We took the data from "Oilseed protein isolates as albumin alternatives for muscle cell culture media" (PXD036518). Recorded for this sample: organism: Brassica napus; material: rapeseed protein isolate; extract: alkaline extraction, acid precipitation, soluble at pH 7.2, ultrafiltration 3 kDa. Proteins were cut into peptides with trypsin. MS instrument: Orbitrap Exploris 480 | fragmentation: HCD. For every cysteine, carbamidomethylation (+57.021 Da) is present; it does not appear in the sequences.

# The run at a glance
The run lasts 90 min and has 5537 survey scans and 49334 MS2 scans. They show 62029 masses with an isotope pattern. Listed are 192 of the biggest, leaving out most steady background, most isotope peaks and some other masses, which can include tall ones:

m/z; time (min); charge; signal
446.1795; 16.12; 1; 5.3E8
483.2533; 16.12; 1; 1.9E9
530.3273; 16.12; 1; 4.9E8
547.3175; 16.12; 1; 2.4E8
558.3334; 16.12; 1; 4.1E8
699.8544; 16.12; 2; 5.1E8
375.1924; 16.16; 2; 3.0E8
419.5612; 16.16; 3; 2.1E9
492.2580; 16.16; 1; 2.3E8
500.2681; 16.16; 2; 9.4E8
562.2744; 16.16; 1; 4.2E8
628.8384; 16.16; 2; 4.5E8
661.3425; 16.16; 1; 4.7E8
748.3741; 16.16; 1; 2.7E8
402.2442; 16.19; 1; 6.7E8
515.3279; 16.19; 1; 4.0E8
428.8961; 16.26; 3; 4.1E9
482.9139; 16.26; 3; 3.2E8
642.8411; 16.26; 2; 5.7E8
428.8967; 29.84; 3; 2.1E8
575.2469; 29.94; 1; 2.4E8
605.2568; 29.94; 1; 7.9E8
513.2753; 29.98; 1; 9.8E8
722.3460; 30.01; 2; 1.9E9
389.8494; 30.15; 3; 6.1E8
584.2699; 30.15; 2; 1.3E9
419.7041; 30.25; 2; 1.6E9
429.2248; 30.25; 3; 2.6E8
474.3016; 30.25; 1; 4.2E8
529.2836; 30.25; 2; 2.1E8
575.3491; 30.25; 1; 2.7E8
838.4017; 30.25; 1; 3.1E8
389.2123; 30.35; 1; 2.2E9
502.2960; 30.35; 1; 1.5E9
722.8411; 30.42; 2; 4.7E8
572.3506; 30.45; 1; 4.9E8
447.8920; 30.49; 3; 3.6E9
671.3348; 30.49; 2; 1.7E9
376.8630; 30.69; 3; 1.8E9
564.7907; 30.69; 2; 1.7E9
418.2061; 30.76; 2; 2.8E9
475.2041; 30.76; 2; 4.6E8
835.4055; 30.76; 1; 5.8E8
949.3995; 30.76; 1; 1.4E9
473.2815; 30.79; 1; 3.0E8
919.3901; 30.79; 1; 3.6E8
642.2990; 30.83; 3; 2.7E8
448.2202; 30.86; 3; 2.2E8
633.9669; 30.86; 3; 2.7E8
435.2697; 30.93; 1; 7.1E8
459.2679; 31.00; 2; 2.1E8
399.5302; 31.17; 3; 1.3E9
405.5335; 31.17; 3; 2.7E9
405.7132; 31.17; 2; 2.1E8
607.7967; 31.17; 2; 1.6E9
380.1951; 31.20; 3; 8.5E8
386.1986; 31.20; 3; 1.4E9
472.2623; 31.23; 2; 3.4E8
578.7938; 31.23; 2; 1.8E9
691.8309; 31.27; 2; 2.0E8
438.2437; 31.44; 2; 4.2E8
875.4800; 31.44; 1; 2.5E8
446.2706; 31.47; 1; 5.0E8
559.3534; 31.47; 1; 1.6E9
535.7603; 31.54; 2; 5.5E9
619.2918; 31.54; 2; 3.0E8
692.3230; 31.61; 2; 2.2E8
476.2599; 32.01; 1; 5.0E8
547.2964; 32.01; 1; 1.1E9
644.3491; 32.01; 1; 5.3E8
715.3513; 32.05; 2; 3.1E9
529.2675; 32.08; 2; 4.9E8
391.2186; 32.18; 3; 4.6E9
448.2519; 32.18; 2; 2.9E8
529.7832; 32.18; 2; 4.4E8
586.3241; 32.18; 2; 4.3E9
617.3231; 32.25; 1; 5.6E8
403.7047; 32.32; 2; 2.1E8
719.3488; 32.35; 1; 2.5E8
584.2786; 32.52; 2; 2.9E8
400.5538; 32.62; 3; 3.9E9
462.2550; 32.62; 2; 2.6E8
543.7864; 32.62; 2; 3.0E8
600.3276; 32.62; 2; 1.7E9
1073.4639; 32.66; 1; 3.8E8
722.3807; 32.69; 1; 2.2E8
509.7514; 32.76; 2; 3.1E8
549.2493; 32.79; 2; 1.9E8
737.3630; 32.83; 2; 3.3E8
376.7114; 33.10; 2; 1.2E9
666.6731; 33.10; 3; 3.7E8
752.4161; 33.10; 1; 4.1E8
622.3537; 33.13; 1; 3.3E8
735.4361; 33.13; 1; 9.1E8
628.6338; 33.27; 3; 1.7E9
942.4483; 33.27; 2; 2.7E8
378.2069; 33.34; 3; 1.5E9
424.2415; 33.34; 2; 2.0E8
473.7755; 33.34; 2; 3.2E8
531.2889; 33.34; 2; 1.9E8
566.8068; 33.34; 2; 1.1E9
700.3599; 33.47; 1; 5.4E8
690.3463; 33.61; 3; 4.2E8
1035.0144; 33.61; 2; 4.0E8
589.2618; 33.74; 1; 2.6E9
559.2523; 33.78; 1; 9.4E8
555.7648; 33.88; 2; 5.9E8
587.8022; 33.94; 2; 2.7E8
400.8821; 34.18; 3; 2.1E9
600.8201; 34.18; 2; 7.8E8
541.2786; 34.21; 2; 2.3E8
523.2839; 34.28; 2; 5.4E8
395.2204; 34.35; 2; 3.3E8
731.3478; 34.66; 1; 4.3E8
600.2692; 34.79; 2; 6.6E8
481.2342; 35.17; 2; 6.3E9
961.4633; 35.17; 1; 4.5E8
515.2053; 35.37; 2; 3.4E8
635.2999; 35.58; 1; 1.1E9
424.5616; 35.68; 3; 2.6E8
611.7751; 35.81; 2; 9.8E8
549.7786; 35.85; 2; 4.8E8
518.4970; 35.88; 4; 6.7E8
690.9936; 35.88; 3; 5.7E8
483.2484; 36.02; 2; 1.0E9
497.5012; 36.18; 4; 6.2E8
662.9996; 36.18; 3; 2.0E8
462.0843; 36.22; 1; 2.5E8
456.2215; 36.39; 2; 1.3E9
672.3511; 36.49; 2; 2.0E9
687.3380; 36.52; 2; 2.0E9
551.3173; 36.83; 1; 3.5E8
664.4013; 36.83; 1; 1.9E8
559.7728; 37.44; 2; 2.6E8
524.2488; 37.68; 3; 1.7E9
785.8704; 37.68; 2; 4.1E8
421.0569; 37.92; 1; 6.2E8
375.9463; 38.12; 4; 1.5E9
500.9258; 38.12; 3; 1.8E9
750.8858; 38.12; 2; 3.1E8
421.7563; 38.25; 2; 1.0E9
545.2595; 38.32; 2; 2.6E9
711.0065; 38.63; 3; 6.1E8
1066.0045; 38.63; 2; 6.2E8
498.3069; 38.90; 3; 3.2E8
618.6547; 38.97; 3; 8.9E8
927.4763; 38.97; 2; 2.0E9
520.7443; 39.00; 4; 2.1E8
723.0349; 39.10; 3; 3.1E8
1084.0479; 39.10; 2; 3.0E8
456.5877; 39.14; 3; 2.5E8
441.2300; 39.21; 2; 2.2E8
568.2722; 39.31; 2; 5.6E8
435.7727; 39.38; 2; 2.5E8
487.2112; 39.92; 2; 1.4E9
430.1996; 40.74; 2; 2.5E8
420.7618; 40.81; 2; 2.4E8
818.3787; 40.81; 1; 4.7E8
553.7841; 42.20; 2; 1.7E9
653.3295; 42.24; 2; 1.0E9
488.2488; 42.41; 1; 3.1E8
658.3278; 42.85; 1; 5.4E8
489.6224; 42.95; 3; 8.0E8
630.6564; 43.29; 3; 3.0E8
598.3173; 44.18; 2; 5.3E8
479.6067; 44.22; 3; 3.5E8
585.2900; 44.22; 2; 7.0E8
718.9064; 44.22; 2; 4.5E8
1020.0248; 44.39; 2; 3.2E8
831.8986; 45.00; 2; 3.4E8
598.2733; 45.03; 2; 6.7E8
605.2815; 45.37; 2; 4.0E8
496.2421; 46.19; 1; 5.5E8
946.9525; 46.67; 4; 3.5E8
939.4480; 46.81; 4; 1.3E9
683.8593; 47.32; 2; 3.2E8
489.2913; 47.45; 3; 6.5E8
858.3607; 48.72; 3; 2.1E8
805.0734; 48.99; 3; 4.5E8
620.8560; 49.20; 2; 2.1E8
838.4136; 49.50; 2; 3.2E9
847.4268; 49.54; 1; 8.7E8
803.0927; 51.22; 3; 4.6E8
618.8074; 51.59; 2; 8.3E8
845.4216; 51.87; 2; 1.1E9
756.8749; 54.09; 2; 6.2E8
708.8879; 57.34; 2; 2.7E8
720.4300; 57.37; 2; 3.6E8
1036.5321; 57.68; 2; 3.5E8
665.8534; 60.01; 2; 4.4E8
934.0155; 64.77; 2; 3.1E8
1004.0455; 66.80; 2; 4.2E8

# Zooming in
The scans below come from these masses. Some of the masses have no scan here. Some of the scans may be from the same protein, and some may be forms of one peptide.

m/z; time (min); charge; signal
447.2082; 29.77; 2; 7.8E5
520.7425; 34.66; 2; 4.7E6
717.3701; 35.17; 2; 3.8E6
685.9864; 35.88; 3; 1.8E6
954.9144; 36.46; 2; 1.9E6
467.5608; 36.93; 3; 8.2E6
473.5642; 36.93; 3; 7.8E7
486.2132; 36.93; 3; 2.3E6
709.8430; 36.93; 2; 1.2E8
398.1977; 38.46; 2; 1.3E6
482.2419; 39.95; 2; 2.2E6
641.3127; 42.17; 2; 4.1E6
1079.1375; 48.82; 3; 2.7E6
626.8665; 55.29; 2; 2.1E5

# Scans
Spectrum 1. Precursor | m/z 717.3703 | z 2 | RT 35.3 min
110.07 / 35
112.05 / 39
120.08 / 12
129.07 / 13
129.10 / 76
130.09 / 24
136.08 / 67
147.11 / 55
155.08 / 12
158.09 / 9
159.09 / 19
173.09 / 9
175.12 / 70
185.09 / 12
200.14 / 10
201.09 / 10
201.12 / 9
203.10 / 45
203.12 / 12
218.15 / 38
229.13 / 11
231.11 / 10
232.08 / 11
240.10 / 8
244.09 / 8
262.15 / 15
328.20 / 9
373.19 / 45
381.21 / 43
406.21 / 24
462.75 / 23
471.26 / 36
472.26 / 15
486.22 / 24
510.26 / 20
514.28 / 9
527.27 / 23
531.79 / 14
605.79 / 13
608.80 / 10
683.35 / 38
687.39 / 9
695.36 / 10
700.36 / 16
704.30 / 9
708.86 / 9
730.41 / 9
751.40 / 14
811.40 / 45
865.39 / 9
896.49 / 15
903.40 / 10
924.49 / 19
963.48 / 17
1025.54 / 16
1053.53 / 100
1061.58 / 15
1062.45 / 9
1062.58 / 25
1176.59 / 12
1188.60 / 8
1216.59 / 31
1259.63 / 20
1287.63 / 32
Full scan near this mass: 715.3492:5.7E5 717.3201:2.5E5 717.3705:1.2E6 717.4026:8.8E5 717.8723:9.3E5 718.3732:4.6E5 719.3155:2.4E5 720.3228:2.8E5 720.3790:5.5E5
Identified fragments:
147.11: y1
218.15: y2
381.21: y3
510.26: y4
751.40: y6
963.48: y8
1176.59: y11
471.26: b5
683.35: b7
811.40: b8
406.21: b8++
924.49: b9
462.75: b9++
1053.53: b10
527.27: b10++
1216.59: b11
608.80: b11++
1287.63: b12
129.10: y1-H2O
130.09: y1-NH3
200.14: y2-H2O
201.12: y2-NH3
896.49: a9
1025.54: a10
1188.60: a11
1259.63: a12
708.86: prec-NH3++
244.09: int(DQ)
486.22: int(DQLE)
136.08: imm Y
Proposed peptide: TRGGVPDQLEYAK - confident
Protein: Oleosin (DARMORV10_C04P47220.1, A0A816JS72)

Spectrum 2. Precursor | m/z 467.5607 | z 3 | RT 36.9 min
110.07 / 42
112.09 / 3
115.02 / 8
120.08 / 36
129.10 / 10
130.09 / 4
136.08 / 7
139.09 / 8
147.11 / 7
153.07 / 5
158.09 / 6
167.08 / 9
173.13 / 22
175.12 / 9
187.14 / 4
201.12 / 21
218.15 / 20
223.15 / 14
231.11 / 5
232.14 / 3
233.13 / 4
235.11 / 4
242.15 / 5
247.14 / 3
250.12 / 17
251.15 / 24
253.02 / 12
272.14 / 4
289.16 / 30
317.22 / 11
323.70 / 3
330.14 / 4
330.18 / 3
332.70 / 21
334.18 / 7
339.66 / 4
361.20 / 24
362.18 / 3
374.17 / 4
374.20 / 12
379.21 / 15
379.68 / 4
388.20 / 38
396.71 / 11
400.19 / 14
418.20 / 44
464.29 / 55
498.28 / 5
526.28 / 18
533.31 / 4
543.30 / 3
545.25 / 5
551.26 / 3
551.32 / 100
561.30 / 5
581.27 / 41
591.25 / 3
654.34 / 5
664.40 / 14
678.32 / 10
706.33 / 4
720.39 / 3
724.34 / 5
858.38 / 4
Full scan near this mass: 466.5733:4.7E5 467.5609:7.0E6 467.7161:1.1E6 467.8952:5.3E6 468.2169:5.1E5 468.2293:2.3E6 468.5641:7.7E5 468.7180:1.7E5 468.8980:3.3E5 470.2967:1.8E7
Identified fragments:
175.12: y1
232.14: y2
289.16: y3
418.20: y4
581.27: y5
678.32: y6
339.66: y6++
374.17: y7++
251.15: b2
379.21: b3
526.28: b4
654.34: b5
362.18: b6++
158.09: y1-NH3
272.14: y3-NH3
400.19: y4-H2O
858.38: y8-NH3
361.20: b3-H2O
706.33: b6-NH3
223.15: a2
498.28: a4
139.09: int(S(-h2o)P-CO)
167.08: int(S(-h2o)P)
242.15: int(LQ)
330.14: int(S(-h2o)PY)
110.07: imm H
112.09: imm R-NH3
120.08: imm F
136.08: imm Y
Proposed peptide: HLQFQS(-h2o)PYEGGR - fairly confident
Protein: Oleosin (DARMORV10_C04P47220.1, A0A816JS72)

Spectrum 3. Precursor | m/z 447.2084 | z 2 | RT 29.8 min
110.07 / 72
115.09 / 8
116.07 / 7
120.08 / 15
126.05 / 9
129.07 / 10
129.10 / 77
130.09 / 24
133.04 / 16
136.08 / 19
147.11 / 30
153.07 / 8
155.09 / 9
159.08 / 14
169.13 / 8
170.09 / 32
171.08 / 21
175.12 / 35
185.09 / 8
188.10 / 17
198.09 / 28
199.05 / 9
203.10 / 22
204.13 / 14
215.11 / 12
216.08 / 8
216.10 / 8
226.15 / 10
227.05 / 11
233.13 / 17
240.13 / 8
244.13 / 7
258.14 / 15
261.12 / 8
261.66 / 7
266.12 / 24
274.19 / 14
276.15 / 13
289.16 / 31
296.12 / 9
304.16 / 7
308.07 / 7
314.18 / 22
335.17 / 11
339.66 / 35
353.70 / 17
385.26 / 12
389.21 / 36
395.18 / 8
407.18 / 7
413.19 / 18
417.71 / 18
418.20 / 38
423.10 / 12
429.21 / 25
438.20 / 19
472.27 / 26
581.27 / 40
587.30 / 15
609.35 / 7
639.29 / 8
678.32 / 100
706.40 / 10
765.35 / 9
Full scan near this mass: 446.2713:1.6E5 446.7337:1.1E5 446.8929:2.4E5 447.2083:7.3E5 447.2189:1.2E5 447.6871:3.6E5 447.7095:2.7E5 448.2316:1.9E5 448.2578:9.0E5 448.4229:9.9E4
Relative to scan 2, this peptide measures about 507.26 Da lighter. Recurring here: scan 2's y1, y3, y4, y5, y6 and y6++.
Identified fragments:
175.12: y1
289.16: y3
418.20: y4
581.27: y5
678.32: y6
339.66: y6++
765.35: y7
216.10: b2
215.11: y2-NH3
198.09: b2-H2O
296.12: b3-NH3
188.10: a2
438.20: prec-H2O++
136.08: imm Y
Proposed peptide: QSPYEGGR - confident
Protein: Oleosin (DARMORV10_C04P47220.1, A0A816JS72)

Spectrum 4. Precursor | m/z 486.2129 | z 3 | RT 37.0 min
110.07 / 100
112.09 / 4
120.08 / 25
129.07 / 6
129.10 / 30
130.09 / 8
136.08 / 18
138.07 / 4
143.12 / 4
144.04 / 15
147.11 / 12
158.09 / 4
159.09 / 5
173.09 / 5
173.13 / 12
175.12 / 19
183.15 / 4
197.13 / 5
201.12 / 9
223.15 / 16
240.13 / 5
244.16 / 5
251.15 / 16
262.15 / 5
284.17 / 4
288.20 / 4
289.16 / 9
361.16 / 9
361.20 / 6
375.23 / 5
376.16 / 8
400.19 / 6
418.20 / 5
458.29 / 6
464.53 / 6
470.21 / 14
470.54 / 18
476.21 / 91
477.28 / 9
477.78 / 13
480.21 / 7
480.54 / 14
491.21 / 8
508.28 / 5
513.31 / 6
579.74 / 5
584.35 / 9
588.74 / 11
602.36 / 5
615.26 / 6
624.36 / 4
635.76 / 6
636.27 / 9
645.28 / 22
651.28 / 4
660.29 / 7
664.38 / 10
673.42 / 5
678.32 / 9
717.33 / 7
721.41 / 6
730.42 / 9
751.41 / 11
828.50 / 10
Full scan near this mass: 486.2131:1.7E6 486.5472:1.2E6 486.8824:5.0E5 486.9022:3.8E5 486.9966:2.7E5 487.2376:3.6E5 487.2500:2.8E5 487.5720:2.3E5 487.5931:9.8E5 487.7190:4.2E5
Identified fragments: nothing assigned
Proposed peptide: unassigned

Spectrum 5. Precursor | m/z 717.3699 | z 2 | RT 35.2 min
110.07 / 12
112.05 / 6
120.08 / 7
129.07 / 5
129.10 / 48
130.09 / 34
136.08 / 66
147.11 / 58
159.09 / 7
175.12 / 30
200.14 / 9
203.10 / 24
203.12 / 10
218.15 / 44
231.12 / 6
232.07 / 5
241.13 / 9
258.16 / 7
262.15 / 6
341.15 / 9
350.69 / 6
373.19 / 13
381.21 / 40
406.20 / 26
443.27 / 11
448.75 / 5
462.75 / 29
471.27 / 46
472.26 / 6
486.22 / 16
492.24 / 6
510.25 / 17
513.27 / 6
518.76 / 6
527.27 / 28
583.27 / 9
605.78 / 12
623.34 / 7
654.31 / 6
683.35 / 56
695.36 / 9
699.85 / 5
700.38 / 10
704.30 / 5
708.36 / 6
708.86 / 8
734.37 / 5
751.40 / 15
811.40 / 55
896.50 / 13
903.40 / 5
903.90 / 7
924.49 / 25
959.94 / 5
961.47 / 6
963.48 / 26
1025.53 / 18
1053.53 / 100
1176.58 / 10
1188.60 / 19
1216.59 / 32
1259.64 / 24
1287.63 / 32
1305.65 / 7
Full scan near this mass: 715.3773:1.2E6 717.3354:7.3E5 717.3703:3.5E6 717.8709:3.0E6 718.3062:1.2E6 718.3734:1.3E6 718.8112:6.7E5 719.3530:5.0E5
Same precursor as scan 1 and at about the same time. Shared peaks include that scan's b12, y1, y2, y3, y4, y6, y8 and y11.
Identified fragments:
147.11: y1
218.15: y2
381.21: y3
510.25: y4
623.34: y5
751.40: y6
963.48: y8
1176.58: y11
258.16: b2
471.27: b5
683.35: b7
811.40: b8
406.20: b8++
924.49: b9
462.75: b9++
1053.53: b10
527.27: b10++
1216.59: b11
1287.63: b12
129.10: y1-H2O
130.09: y1-NH3
200.14: y2-H2O
492.24: y4-H2O
734.37: y6-NH3
241.13: b2-NH3
518.76: b10-NH3++
443.27: a5
896.50: a9
1025.53: a10
1188.60: a11
1259.64: a12
708.36: prec-H2O++
708.86: prec-NH3++
341.15: int(PDQ)
486.22: int(DQLE)
583.27: int(PDQLE)
136.08: imm Y
Proposed peptide: TRGGVPDQLEYAK - confident
Protein: Oleosin (DARMORV10_C04P47220.1, A0A816JS72)

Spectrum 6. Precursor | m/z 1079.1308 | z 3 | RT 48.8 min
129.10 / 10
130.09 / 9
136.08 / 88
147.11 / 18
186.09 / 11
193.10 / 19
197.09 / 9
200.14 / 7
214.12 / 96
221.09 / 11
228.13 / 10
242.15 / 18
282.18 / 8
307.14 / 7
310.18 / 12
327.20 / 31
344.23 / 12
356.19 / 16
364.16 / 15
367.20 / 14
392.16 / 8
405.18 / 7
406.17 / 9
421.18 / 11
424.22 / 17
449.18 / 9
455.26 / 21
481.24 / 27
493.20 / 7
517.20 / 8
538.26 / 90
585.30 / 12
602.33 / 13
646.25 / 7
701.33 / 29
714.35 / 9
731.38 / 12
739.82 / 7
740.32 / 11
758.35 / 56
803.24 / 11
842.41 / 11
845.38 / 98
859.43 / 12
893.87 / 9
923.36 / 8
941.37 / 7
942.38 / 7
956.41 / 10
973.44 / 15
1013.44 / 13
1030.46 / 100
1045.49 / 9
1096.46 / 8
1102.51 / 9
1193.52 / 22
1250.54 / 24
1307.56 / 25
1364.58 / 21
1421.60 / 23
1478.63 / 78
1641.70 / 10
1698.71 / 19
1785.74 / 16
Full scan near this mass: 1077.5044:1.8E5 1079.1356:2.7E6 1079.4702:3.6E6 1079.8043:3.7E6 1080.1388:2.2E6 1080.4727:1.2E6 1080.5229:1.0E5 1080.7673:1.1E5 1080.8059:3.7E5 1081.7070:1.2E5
Identified fragments:
147.11: y1
310.18: y2
367.20: y3
424.22: y4
481.24: y5
538.26: y6
701.33: y7
758.35: y8
845.38: y9
973.44: y10
1030.46: y11
1193.52: y12
1250.54: y13
1307.56: y14
1364.58: y15
1421.60: y16
1478.63: y17
739.82: y17++
1641.70: y18
1698.71: y19
1785.74: y20
214.12: b2
327.20: b3
455.26: b4
602.33: b5
731.38: b6
859.43: b8
1045.49: b10
1102.51: b11
129.10: y1-H2O
130.09: y1-NH3
956.41: y10-NH3
1013.44: y11-NH3
197.09: b2-NH3
585.30: b5-NH3
714.35: b6-NH3
842.41: b8-NH3
186.09: int(GQ)
193.10: int(GY-CO)
200.14: int(NI-CO)
221.09: int(GY)
228.13: int(NI)
242.15: int(IQ)
356.19: int(NIQ)
405.18: int(QFE)
406.17: int(GYGQ)
136.08: imm Y
740.32: y17++ iso1
Proposed peptide: VNIQFEGAGEGYGQSGYGGGGGYGQSGYGGGGYK - confident
Protein: Oleosin (DARMORV10_C04P47220.1, A0A816JS72)

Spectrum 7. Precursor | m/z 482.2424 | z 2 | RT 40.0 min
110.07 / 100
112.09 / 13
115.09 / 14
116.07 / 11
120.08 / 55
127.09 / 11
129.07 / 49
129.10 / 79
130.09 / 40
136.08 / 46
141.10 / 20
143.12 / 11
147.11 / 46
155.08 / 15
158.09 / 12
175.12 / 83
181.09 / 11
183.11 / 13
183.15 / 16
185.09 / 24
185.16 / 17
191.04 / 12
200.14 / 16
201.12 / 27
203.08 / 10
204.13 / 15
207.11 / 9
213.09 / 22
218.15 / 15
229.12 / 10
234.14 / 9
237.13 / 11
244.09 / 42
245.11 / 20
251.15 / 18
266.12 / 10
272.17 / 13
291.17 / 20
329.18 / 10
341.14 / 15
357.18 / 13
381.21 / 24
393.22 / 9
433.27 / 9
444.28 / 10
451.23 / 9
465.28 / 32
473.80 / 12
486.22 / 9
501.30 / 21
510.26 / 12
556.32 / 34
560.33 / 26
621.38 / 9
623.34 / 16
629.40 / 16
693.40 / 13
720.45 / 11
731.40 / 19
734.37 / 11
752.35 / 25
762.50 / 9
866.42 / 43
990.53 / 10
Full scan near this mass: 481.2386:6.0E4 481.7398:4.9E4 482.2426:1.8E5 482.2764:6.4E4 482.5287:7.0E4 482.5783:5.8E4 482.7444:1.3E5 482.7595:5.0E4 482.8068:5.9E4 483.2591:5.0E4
Compared with scan 5, the neutral mass is about 470.26 Da lighter. Recurring here: scan 5's y1, y2, y3, y4 and y5. Shifted by that mass: scan 5's b7 to 213.09 (b2 here), b8 to 341.14 (b3 here).
Identified fragments:
147.11: y1
218.15: y2
381.21: y3
510.26: y4
623.34: y5
866.42: y7
213.09: b2
341.14: b3
129.10: y1-H2O
130.09: y1-NH3
200.14: y2-H2O
201.12: y2-NH3
734.37: y6-NH3
185.09: a2
357.18: int(DQL)
486.22: int(DQLE)
136.08: imm Y
Proposed peptide: PDQLEYAK - confident
Protein: Oleosin (DARMORV10_C04P47220.1, A0A816JS72)

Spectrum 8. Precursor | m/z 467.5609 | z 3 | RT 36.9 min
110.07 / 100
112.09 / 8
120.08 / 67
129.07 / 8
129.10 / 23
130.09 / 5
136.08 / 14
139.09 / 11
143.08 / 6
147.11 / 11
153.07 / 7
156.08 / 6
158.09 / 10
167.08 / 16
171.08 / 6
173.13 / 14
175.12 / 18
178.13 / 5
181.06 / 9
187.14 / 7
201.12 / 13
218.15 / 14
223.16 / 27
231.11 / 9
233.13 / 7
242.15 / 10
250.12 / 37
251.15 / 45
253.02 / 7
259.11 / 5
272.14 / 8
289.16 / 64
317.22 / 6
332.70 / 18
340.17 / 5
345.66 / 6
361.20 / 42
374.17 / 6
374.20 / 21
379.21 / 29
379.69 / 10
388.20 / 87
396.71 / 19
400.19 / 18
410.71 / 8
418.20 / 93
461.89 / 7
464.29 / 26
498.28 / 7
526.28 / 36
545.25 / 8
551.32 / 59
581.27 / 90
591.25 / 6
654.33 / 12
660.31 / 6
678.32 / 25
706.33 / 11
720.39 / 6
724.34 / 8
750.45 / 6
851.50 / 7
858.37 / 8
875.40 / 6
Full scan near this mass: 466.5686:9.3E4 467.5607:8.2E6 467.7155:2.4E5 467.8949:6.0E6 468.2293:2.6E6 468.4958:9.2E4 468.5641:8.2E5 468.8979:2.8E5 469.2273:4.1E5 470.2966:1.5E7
The same precursor as scan 2 and at about the same time. Shared peaks include that scan's b4, b5, y1, y3, y4, y5, y6 and y7++.
Identified fragments:
175.12: y1
289.16: y3
418.20: y4
581.27: y5
678.32: y6
374.17: y7++
875.40: y8
251.15: b2
379.21: b3
526.28: b4
654.33: b5
410.71: b7++
158.09: y1-NH3
272.14: y3-NH3
400.19: y4-H2O
660.31: y6-H2O
858.37: y8-NH3
361.20: b3-H2O
706.33: b6-NH3
223.16: a2
498.28: a4
461.89: prec-NH3+++
139.09: int(S(-h2o)P-CO)
167.08: int(S(-h2o)P)
242.15: int(LQ)
110.07: imm H
112.09: imm R-NH3
120.08: imm F
136.08: imm Y
Proposed peptide: HLQFQS(-h2o)PYEGGR - fairly confident
Protein: Oleosin (DARMORV10_C04P47220.1, A0A816JS72)

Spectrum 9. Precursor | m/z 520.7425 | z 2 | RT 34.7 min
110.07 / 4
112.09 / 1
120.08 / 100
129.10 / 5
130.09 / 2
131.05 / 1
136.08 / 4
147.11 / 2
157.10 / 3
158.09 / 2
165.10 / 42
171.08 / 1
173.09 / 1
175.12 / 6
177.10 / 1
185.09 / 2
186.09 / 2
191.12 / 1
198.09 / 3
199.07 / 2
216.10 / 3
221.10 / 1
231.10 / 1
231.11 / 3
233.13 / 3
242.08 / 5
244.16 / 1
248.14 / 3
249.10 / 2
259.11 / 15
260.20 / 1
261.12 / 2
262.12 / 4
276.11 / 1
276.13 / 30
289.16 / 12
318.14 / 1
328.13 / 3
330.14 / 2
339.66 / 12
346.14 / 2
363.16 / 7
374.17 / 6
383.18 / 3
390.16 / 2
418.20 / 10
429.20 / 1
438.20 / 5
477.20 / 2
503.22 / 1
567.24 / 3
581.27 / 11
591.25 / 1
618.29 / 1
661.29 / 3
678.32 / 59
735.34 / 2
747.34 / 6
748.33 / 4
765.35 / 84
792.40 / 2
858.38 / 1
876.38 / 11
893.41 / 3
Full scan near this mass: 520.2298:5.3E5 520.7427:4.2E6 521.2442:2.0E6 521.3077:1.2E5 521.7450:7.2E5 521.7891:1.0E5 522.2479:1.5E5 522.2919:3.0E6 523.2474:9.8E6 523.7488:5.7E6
Relative to scan 3, this peptide measures about 147.07 Da heavier. The peaks in common include that scan's y1, y3, y4, y5, y6, y6++ and y7. Moved by the same mass: that scan's b2 to 363.16 (b3 here).
Identified fragments:
175.12: y1
289.16: y3
418.20: y4
581.27: y5
678.32: y6
339.66: y6++
765.35: y7
383.18: y7++
893.41: y8
276.13: b2
363.16: b3
158.09: y1-NH3
661.29: y6-NH3
747.34: y7-H2O
748.33: y7-NH3
374.17: y7-H2O++
876.38: y8-NH3
438.20: y8-H2O++
259.11: b2-NH3
346.14: b3-NH3
248.14: a2
157.10: int(SP-CO)
185.09: int(SP)
198.09: int(QS-H2O)
216.10: int(QS)
233.13: int(PY-CO)
261.12: int(PY)
390.16: int(PYE)
477.20: int(SPYE)
112.09: imm R-NH3
120.08: imm F
136.08: imm Y
Proposed peptide: FQSPYEGGR - confident
Protein: Oleosin (DARMORV10_C04P47220.1, A0A816JS72)

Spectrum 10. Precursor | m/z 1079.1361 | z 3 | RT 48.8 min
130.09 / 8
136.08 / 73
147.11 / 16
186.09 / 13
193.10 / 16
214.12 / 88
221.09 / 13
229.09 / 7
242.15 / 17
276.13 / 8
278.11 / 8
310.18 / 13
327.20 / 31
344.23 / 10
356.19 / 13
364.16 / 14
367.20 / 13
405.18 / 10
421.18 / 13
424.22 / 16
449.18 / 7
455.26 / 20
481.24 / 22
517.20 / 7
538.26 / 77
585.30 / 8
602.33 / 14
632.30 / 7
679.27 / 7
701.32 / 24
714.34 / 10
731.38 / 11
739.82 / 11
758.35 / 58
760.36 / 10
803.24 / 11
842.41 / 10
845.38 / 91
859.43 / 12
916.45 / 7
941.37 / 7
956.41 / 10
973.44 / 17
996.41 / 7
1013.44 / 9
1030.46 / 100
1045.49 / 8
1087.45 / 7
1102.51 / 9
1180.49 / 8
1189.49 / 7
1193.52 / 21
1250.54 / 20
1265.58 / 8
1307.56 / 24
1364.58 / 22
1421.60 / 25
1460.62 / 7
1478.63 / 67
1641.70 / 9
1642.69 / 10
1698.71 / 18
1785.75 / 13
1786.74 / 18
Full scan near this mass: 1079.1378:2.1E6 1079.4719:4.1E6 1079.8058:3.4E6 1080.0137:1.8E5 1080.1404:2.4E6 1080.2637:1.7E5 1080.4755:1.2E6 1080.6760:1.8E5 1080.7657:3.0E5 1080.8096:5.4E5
The same precursor as scan 6 and at about the same time. The peaks in common include that scan's y14, y15, y16, y17, y17++, y18, y19 and y20.
Identified fragments:
147.11: y1
310.18: y2
367.20: y3
424.22: y4
481.24: y5
538.26: y6
701.32: y7
758.35: y8
845.38: y9
973.44: y10
1030.46: y11
1193.52: y12
1250.54: y13
1307.56: y14
1364.58: y15
1421.60: y16
1478.63: y17
739.82: y17++
1641.70: y18
1698.71: y19
1785.75: y20
214.12: b2
327.20: b3
455.26: b4
602.33: b5
731.38: b6
859.43: b8
916.45: b9
1045.49: b10
1102.51: b11
1265.58: b12
130.09: y1-NH3
956.41: y10-NH3
1013.44: y11-NH3
1460.62: y17-H2O
1087.45: y24-NH3++
585.30: b5-NH3
714.34: b6-NH3
842.41: b8-NH3
186.09: int(GQ)
193.10: int(GY-CO)
221.09: int(GY)
229.09: int(GGGG)
242.15: int(IQ)
276.13: int(QF)
278.11: int(GYG)
356.19: int(NIQ)
405.18: int(QFE)
136.08: imm Y
1642.69: y18 iso1
1786.74: y20 iso1
Proposed peptide: VNIQFEGAGEGYGQSGYGGGGGYGQSGYGGGGYK - confident
Protein: Oleosin (DARMORV10_C04P47220.1, A0A816JS72)

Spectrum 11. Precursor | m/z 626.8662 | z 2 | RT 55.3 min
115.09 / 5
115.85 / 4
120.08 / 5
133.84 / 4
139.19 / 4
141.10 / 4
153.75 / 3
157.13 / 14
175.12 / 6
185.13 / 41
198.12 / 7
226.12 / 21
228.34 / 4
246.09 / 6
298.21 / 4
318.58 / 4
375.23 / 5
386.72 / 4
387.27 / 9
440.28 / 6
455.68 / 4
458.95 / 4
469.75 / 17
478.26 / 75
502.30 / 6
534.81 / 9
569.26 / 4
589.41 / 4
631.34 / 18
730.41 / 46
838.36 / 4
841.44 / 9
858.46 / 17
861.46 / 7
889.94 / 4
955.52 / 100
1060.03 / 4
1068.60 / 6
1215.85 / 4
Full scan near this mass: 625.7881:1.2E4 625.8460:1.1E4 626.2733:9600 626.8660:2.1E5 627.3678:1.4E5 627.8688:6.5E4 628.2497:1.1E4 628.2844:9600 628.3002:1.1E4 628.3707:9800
Identified fragments:
175.12: y1
387.27: y3
502.30: y4
631.34: y5
730.41: y6
858.46: y7
955.52: y8
478.26: y8++
1068.60: y9
534.81: y9++
185.13: b2
298.21: b3
841.44: y7-NH3
469.75: y8-NH3++
157.13: a2
198.12: int(PQ-CO)
226.12: int(PQ)
569.26: int(PQVED)
Proposed peptide: LALPQVEDIVR - confident
Protein: Pyruvate dehydrogenase E1 component subunit beta (DARMORV10_A10P08090.1, A0A817B988)

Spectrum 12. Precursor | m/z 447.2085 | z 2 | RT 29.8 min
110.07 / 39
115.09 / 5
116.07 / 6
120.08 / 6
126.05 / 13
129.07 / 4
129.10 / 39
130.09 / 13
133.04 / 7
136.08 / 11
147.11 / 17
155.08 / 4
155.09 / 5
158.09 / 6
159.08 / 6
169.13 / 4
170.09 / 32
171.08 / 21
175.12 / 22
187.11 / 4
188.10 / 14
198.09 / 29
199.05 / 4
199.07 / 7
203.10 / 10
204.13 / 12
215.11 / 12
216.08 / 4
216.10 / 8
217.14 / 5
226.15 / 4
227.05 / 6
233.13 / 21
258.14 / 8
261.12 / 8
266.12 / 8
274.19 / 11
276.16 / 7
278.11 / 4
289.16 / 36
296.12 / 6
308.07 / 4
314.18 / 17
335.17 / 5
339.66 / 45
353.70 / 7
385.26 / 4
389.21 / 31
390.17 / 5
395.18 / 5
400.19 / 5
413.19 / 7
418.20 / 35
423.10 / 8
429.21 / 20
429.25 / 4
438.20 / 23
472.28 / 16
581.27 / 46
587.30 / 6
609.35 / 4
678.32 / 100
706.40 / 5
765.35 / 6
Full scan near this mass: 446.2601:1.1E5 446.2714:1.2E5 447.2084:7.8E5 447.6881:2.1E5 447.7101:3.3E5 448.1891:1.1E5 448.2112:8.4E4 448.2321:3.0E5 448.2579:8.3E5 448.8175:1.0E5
Same precursor as scan 3 and at about the same time. Shared peaks include that scan's b2, y1, y3, y4, y5, y6, y6++ and y7.
Identified fragments:
175.12: y1
289.16: y3
418.20: y4
581.27: y5
678.32: y6
339.66: y6++
765.35: y7
216.10: b2
158.09: y1-NH3
215.11: y2-NH3
400.19: y4-H2O
198.09: b2-H2O
199.07: b2-NH3
296.12: b3-NH3
188.10: a2
438.20: prec-H2O++
233.13: int(PY-CO)
261.12: int(PY)
390.17: int(PYE)
136.08: imm Y
Proposed peptide: QSPYEGGR - confident
Protein: Oleosin (DARMORV10_C04P47220.1, A0A816JS72)

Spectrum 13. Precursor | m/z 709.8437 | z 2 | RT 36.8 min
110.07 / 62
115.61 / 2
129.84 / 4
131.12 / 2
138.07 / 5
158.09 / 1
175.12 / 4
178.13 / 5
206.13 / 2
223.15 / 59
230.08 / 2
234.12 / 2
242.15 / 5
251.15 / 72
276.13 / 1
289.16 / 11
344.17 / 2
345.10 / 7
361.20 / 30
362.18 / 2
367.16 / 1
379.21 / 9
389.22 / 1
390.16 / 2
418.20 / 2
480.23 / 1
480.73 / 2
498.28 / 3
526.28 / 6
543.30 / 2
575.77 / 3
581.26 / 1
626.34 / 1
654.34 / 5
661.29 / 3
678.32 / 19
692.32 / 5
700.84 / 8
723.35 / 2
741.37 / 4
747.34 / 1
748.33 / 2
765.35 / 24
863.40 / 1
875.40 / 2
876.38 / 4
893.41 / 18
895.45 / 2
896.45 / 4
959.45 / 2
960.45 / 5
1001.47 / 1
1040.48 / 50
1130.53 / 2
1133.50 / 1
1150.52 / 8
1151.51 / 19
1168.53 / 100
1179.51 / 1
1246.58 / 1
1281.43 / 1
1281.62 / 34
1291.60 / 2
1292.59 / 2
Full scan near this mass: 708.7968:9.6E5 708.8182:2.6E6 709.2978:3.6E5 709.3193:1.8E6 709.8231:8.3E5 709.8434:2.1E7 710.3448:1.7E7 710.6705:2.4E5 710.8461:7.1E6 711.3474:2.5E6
Relative to scan 8, this peptide measures about 18.01 Da heavier. Shared peaks include that scan's b3, b4, b5, y1, y3, y4, y5 and y6. Moved by the same mass: scan 8's y8 to 893.41.
Identified fragments:
175.12: y1
289.16: y3
418.20: y4
581.26: y5
678.32: y6
765.35: y7
893.41: y8
1040.48: y9
1168.53: y10
1281.62: y11
251.15: b2
379.21: b3
526.28: b4
654.34: b5
741.37: b6
1001.47: b8
1130.53: b9
158.09: y1-NH3
661.29: y6-NH3
747.34: y7-H2O
748.33: y7-NH3
875.40: y8-H2O
876.38: y8-NH3
1150.52: y10-H2O
1151.51: y10-NH3
575.77: y10-H2O++
361.20: b3-H2O
362.18: b3-NH3
723.35: b6-H2O
223.15: a2
498.28: a4
626.34: a5
700.84: prec-H2O++
242.15: int(LQ)
276.13: int(QF)
389.22: int(LQF)
390.16: int(PYE)
110.07: imm H
Proposed peptide: HLQFQSPYEGGR - confident
Protein: Oleosin (DARMORV10_C04P47220.1, A0A816JS72)

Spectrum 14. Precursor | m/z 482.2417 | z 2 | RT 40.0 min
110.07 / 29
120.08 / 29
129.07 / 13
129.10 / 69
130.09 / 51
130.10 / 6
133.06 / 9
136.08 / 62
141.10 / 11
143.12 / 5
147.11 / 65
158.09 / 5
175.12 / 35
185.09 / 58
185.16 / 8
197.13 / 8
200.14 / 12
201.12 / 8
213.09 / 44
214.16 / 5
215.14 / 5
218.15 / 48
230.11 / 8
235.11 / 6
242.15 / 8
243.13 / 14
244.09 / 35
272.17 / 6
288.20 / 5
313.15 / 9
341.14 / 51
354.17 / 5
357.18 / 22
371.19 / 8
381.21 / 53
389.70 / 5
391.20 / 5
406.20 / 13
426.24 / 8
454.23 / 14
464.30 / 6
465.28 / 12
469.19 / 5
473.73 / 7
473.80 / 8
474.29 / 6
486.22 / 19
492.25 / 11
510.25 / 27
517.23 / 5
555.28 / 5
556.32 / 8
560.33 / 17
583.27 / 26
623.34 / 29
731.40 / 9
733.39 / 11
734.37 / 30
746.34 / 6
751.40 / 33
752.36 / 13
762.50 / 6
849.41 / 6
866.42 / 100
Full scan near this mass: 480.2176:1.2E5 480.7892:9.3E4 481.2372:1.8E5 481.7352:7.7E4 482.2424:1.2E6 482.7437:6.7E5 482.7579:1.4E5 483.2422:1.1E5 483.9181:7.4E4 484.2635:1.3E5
The same precursor as scan 7 and at about the same time. Shared peaks include that scan's b2, b3, y1, y2, y3, y4, y5 and y7.
Identified fragments:
147.11: y1
218.15: y2
381.21: y3
510.25: y4
623.34: y5
751.40: y6
866.42: y7
213.09: b2
341.14: b3
454.23: b4
583.27: b5
746.34: b6
129.10: y1-H2O
130.09: y1-NH3
200.14: y2-H2O
201.12: y2-NH3
492.25: y4-H2O
733.39: y6-H2O
734.37: y6-NH3
185.09: a2
313.15: a3
426.24: a4
555.28: a5
473.73: prec-NH3++
214.16: int(QL-CO)
215.14: int(LE-CO)
235.11: int(YA)
242.15: int(QL)
243.13: int(LE)
244.09: int(DQ)
357.18: int(DQL)
371.19: int(QLE)
406.20: int(LEY)
486.22: int(DQLE)
136.08: imm Y
Proposed peptide: PDQLEYAK - confident
Protein: Oleosin (DARMORV10_C04P47220.1, A0A816JS72)

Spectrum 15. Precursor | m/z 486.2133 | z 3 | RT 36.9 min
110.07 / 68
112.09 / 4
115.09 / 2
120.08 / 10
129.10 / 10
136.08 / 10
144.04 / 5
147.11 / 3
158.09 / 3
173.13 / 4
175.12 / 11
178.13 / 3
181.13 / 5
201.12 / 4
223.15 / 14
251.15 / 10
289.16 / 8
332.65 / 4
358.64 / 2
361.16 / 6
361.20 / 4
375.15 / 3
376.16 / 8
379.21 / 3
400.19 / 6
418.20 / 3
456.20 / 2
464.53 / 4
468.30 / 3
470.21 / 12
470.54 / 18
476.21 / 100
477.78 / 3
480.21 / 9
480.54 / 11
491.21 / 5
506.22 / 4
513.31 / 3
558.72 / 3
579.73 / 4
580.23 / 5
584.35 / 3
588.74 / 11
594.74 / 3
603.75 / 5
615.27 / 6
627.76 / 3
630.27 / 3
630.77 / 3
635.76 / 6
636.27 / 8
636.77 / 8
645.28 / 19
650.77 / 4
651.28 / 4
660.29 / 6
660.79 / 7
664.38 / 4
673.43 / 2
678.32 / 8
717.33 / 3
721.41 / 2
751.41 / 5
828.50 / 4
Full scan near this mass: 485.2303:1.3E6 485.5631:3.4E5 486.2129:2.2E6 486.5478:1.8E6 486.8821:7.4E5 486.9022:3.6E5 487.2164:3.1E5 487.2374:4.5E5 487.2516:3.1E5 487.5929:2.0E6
Identified fragments:
175.12: y1
289.16: y3
358.64: y6++
603.75: y10++
660.29: y11++
251.15: b2
379.21: b3
158.09: y1-NH3
594.74: y10-H2O++
651.28: y11-H2O++
361.20: b3-H2O
223.15: a2
480.21: prec-H2O+++
480.54: prec-NH3+++
476.21: int(QSPY)
110.07: imm H
112.09: imm R-NH3
120.08: imm F
136.08: imm Y
660.79: y11++ iso1
Proposed peptide: HLQFQSPYEGGR, carrying a calcium ion in place of two protons (+37.947 Da) at an undetermined site - doubtful
Protein: Oleosin (DARMORV10_C04P47220.1, A0A816JS72), if the peptide is right

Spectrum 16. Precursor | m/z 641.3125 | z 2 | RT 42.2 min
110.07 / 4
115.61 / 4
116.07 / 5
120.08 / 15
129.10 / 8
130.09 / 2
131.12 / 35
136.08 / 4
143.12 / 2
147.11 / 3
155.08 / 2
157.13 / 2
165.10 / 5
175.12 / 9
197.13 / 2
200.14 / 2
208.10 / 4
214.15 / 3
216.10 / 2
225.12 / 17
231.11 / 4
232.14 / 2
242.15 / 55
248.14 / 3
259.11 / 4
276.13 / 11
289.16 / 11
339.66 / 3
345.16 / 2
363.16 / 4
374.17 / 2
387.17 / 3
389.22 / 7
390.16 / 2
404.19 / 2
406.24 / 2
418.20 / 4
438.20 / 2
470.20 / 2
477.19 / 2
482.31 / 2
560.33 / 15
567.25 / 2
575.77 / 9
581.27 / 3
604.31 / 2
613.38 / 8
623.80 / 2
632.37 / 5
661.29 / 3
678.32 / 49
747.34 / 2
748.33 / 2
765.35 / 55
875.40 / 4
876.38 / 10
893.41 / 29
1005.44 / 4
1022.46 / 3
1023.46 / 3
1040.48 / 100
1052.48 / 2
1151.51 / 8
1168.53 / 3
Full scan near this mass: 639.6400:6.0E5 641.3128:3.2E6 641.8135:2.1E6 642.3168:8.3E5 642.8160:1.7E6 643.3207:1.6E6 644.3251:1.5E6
Against scan 13, the neutral mass is about 137.06 Da lighter. Shared peaks include that scan's y3, y4, y5, y6, y7, y8, y9 and y10. Shifted by that mass: that scan's b3 to 242.15 (b2 here), b4 to 389.22 (b3 here), b6 to 604.31 (b5 here).
Identified fragments:
175.12: y1
232.14: y2
289.16: y3
418.20: y4
581.27: y5
678.32: y6
339.66: y6++
765.35: y7
893.41: y8
1040.48: y9
1168.53: y10
242.15: b2
389.22: b3
604.31: b5
661.29: y6-NH3
747.34: y7-H2O
748.33: y7-NH3
374.17: y7-H2O++
875.40: y8-H2O
876.38: y8-NH3
438.20: y8-H2O++
1022.46: y9-H2O
1023.46: y9-NH3
1151.51: y10-NH3
575.77: y10-H2O++
225.12: b2-NH3
214.15: a2
216.10: int(QS)
248.14: int(QF-CO)
276.13: int(QF)
345.16: int(FQS-H2O)
363.16: int(FQS)
390.16: int(PYE)
404.19: int(QFQ)
477.19: int(SPYE)
120.08: imm F
136.08: imm Y
Proposed peptide: LQFQSPYEGGR - confident
Protein: Oleosin (DARMORV10_C04P47220.1, A0A816JS72)

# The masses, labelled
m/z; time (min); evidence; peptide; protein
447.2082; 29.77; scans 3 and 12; QSPYEGGR; Oleosin (A0A816JS72)
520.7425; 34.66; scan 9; FQSPYEGGR; Oleosin (A0A816JS72)
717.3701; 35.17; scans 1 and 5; TRGGVPDQLEYAK; Oleosin (A0A816JS72)
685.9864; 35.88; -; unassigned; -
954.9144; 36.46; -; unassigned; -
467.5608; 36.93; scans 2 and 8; HLQFQS(-h2o)PYEGGR; Oleosin (A0A816JS72)
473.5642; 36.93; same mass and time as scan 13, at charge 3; HLQFQSPYEGGR; Oleosin (A0A816JS72)
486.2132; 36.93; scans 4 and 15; HLQFQSPYEGGR + a calcium ion in place of two protons (+37.947 Da) (site open) (only a guess); Oleosin (A0A816JS72), if the peptide is right
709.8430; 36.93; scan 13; HLQFQSPYEGGR; Oleosin (A0A816JS72)
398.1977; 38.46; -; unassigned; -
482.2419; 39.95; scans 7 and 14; PDQLEYAK; Oleosin (A0A816JS72)
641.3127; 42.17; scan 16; LQFQSPYEGGR; Oleosin (A0A816JS72)
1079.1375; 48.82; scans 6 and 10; VNIQFEGAGEGYGQSGYGGGGGYGQSGYGGGGYK; Oleosin (A0A816JS72)
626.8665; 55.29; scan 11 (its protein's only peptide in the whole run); LALPQVEDIVR; Pyruvate dehydrogenase E1 component subunit beta (A0A817B988) (rests on one peptide)

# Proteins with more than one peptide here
- Scans 1, 2, 3, 5, 6, 7, 8, 9, 10, 12, 13, 14 and 16: 7 peptides of Oleosin (DARMORV10_C04P47220.1, A0A816JS72). These scans cover residues 13-58 and 189-201 of its 258 residues. Scan 15 may belong here too.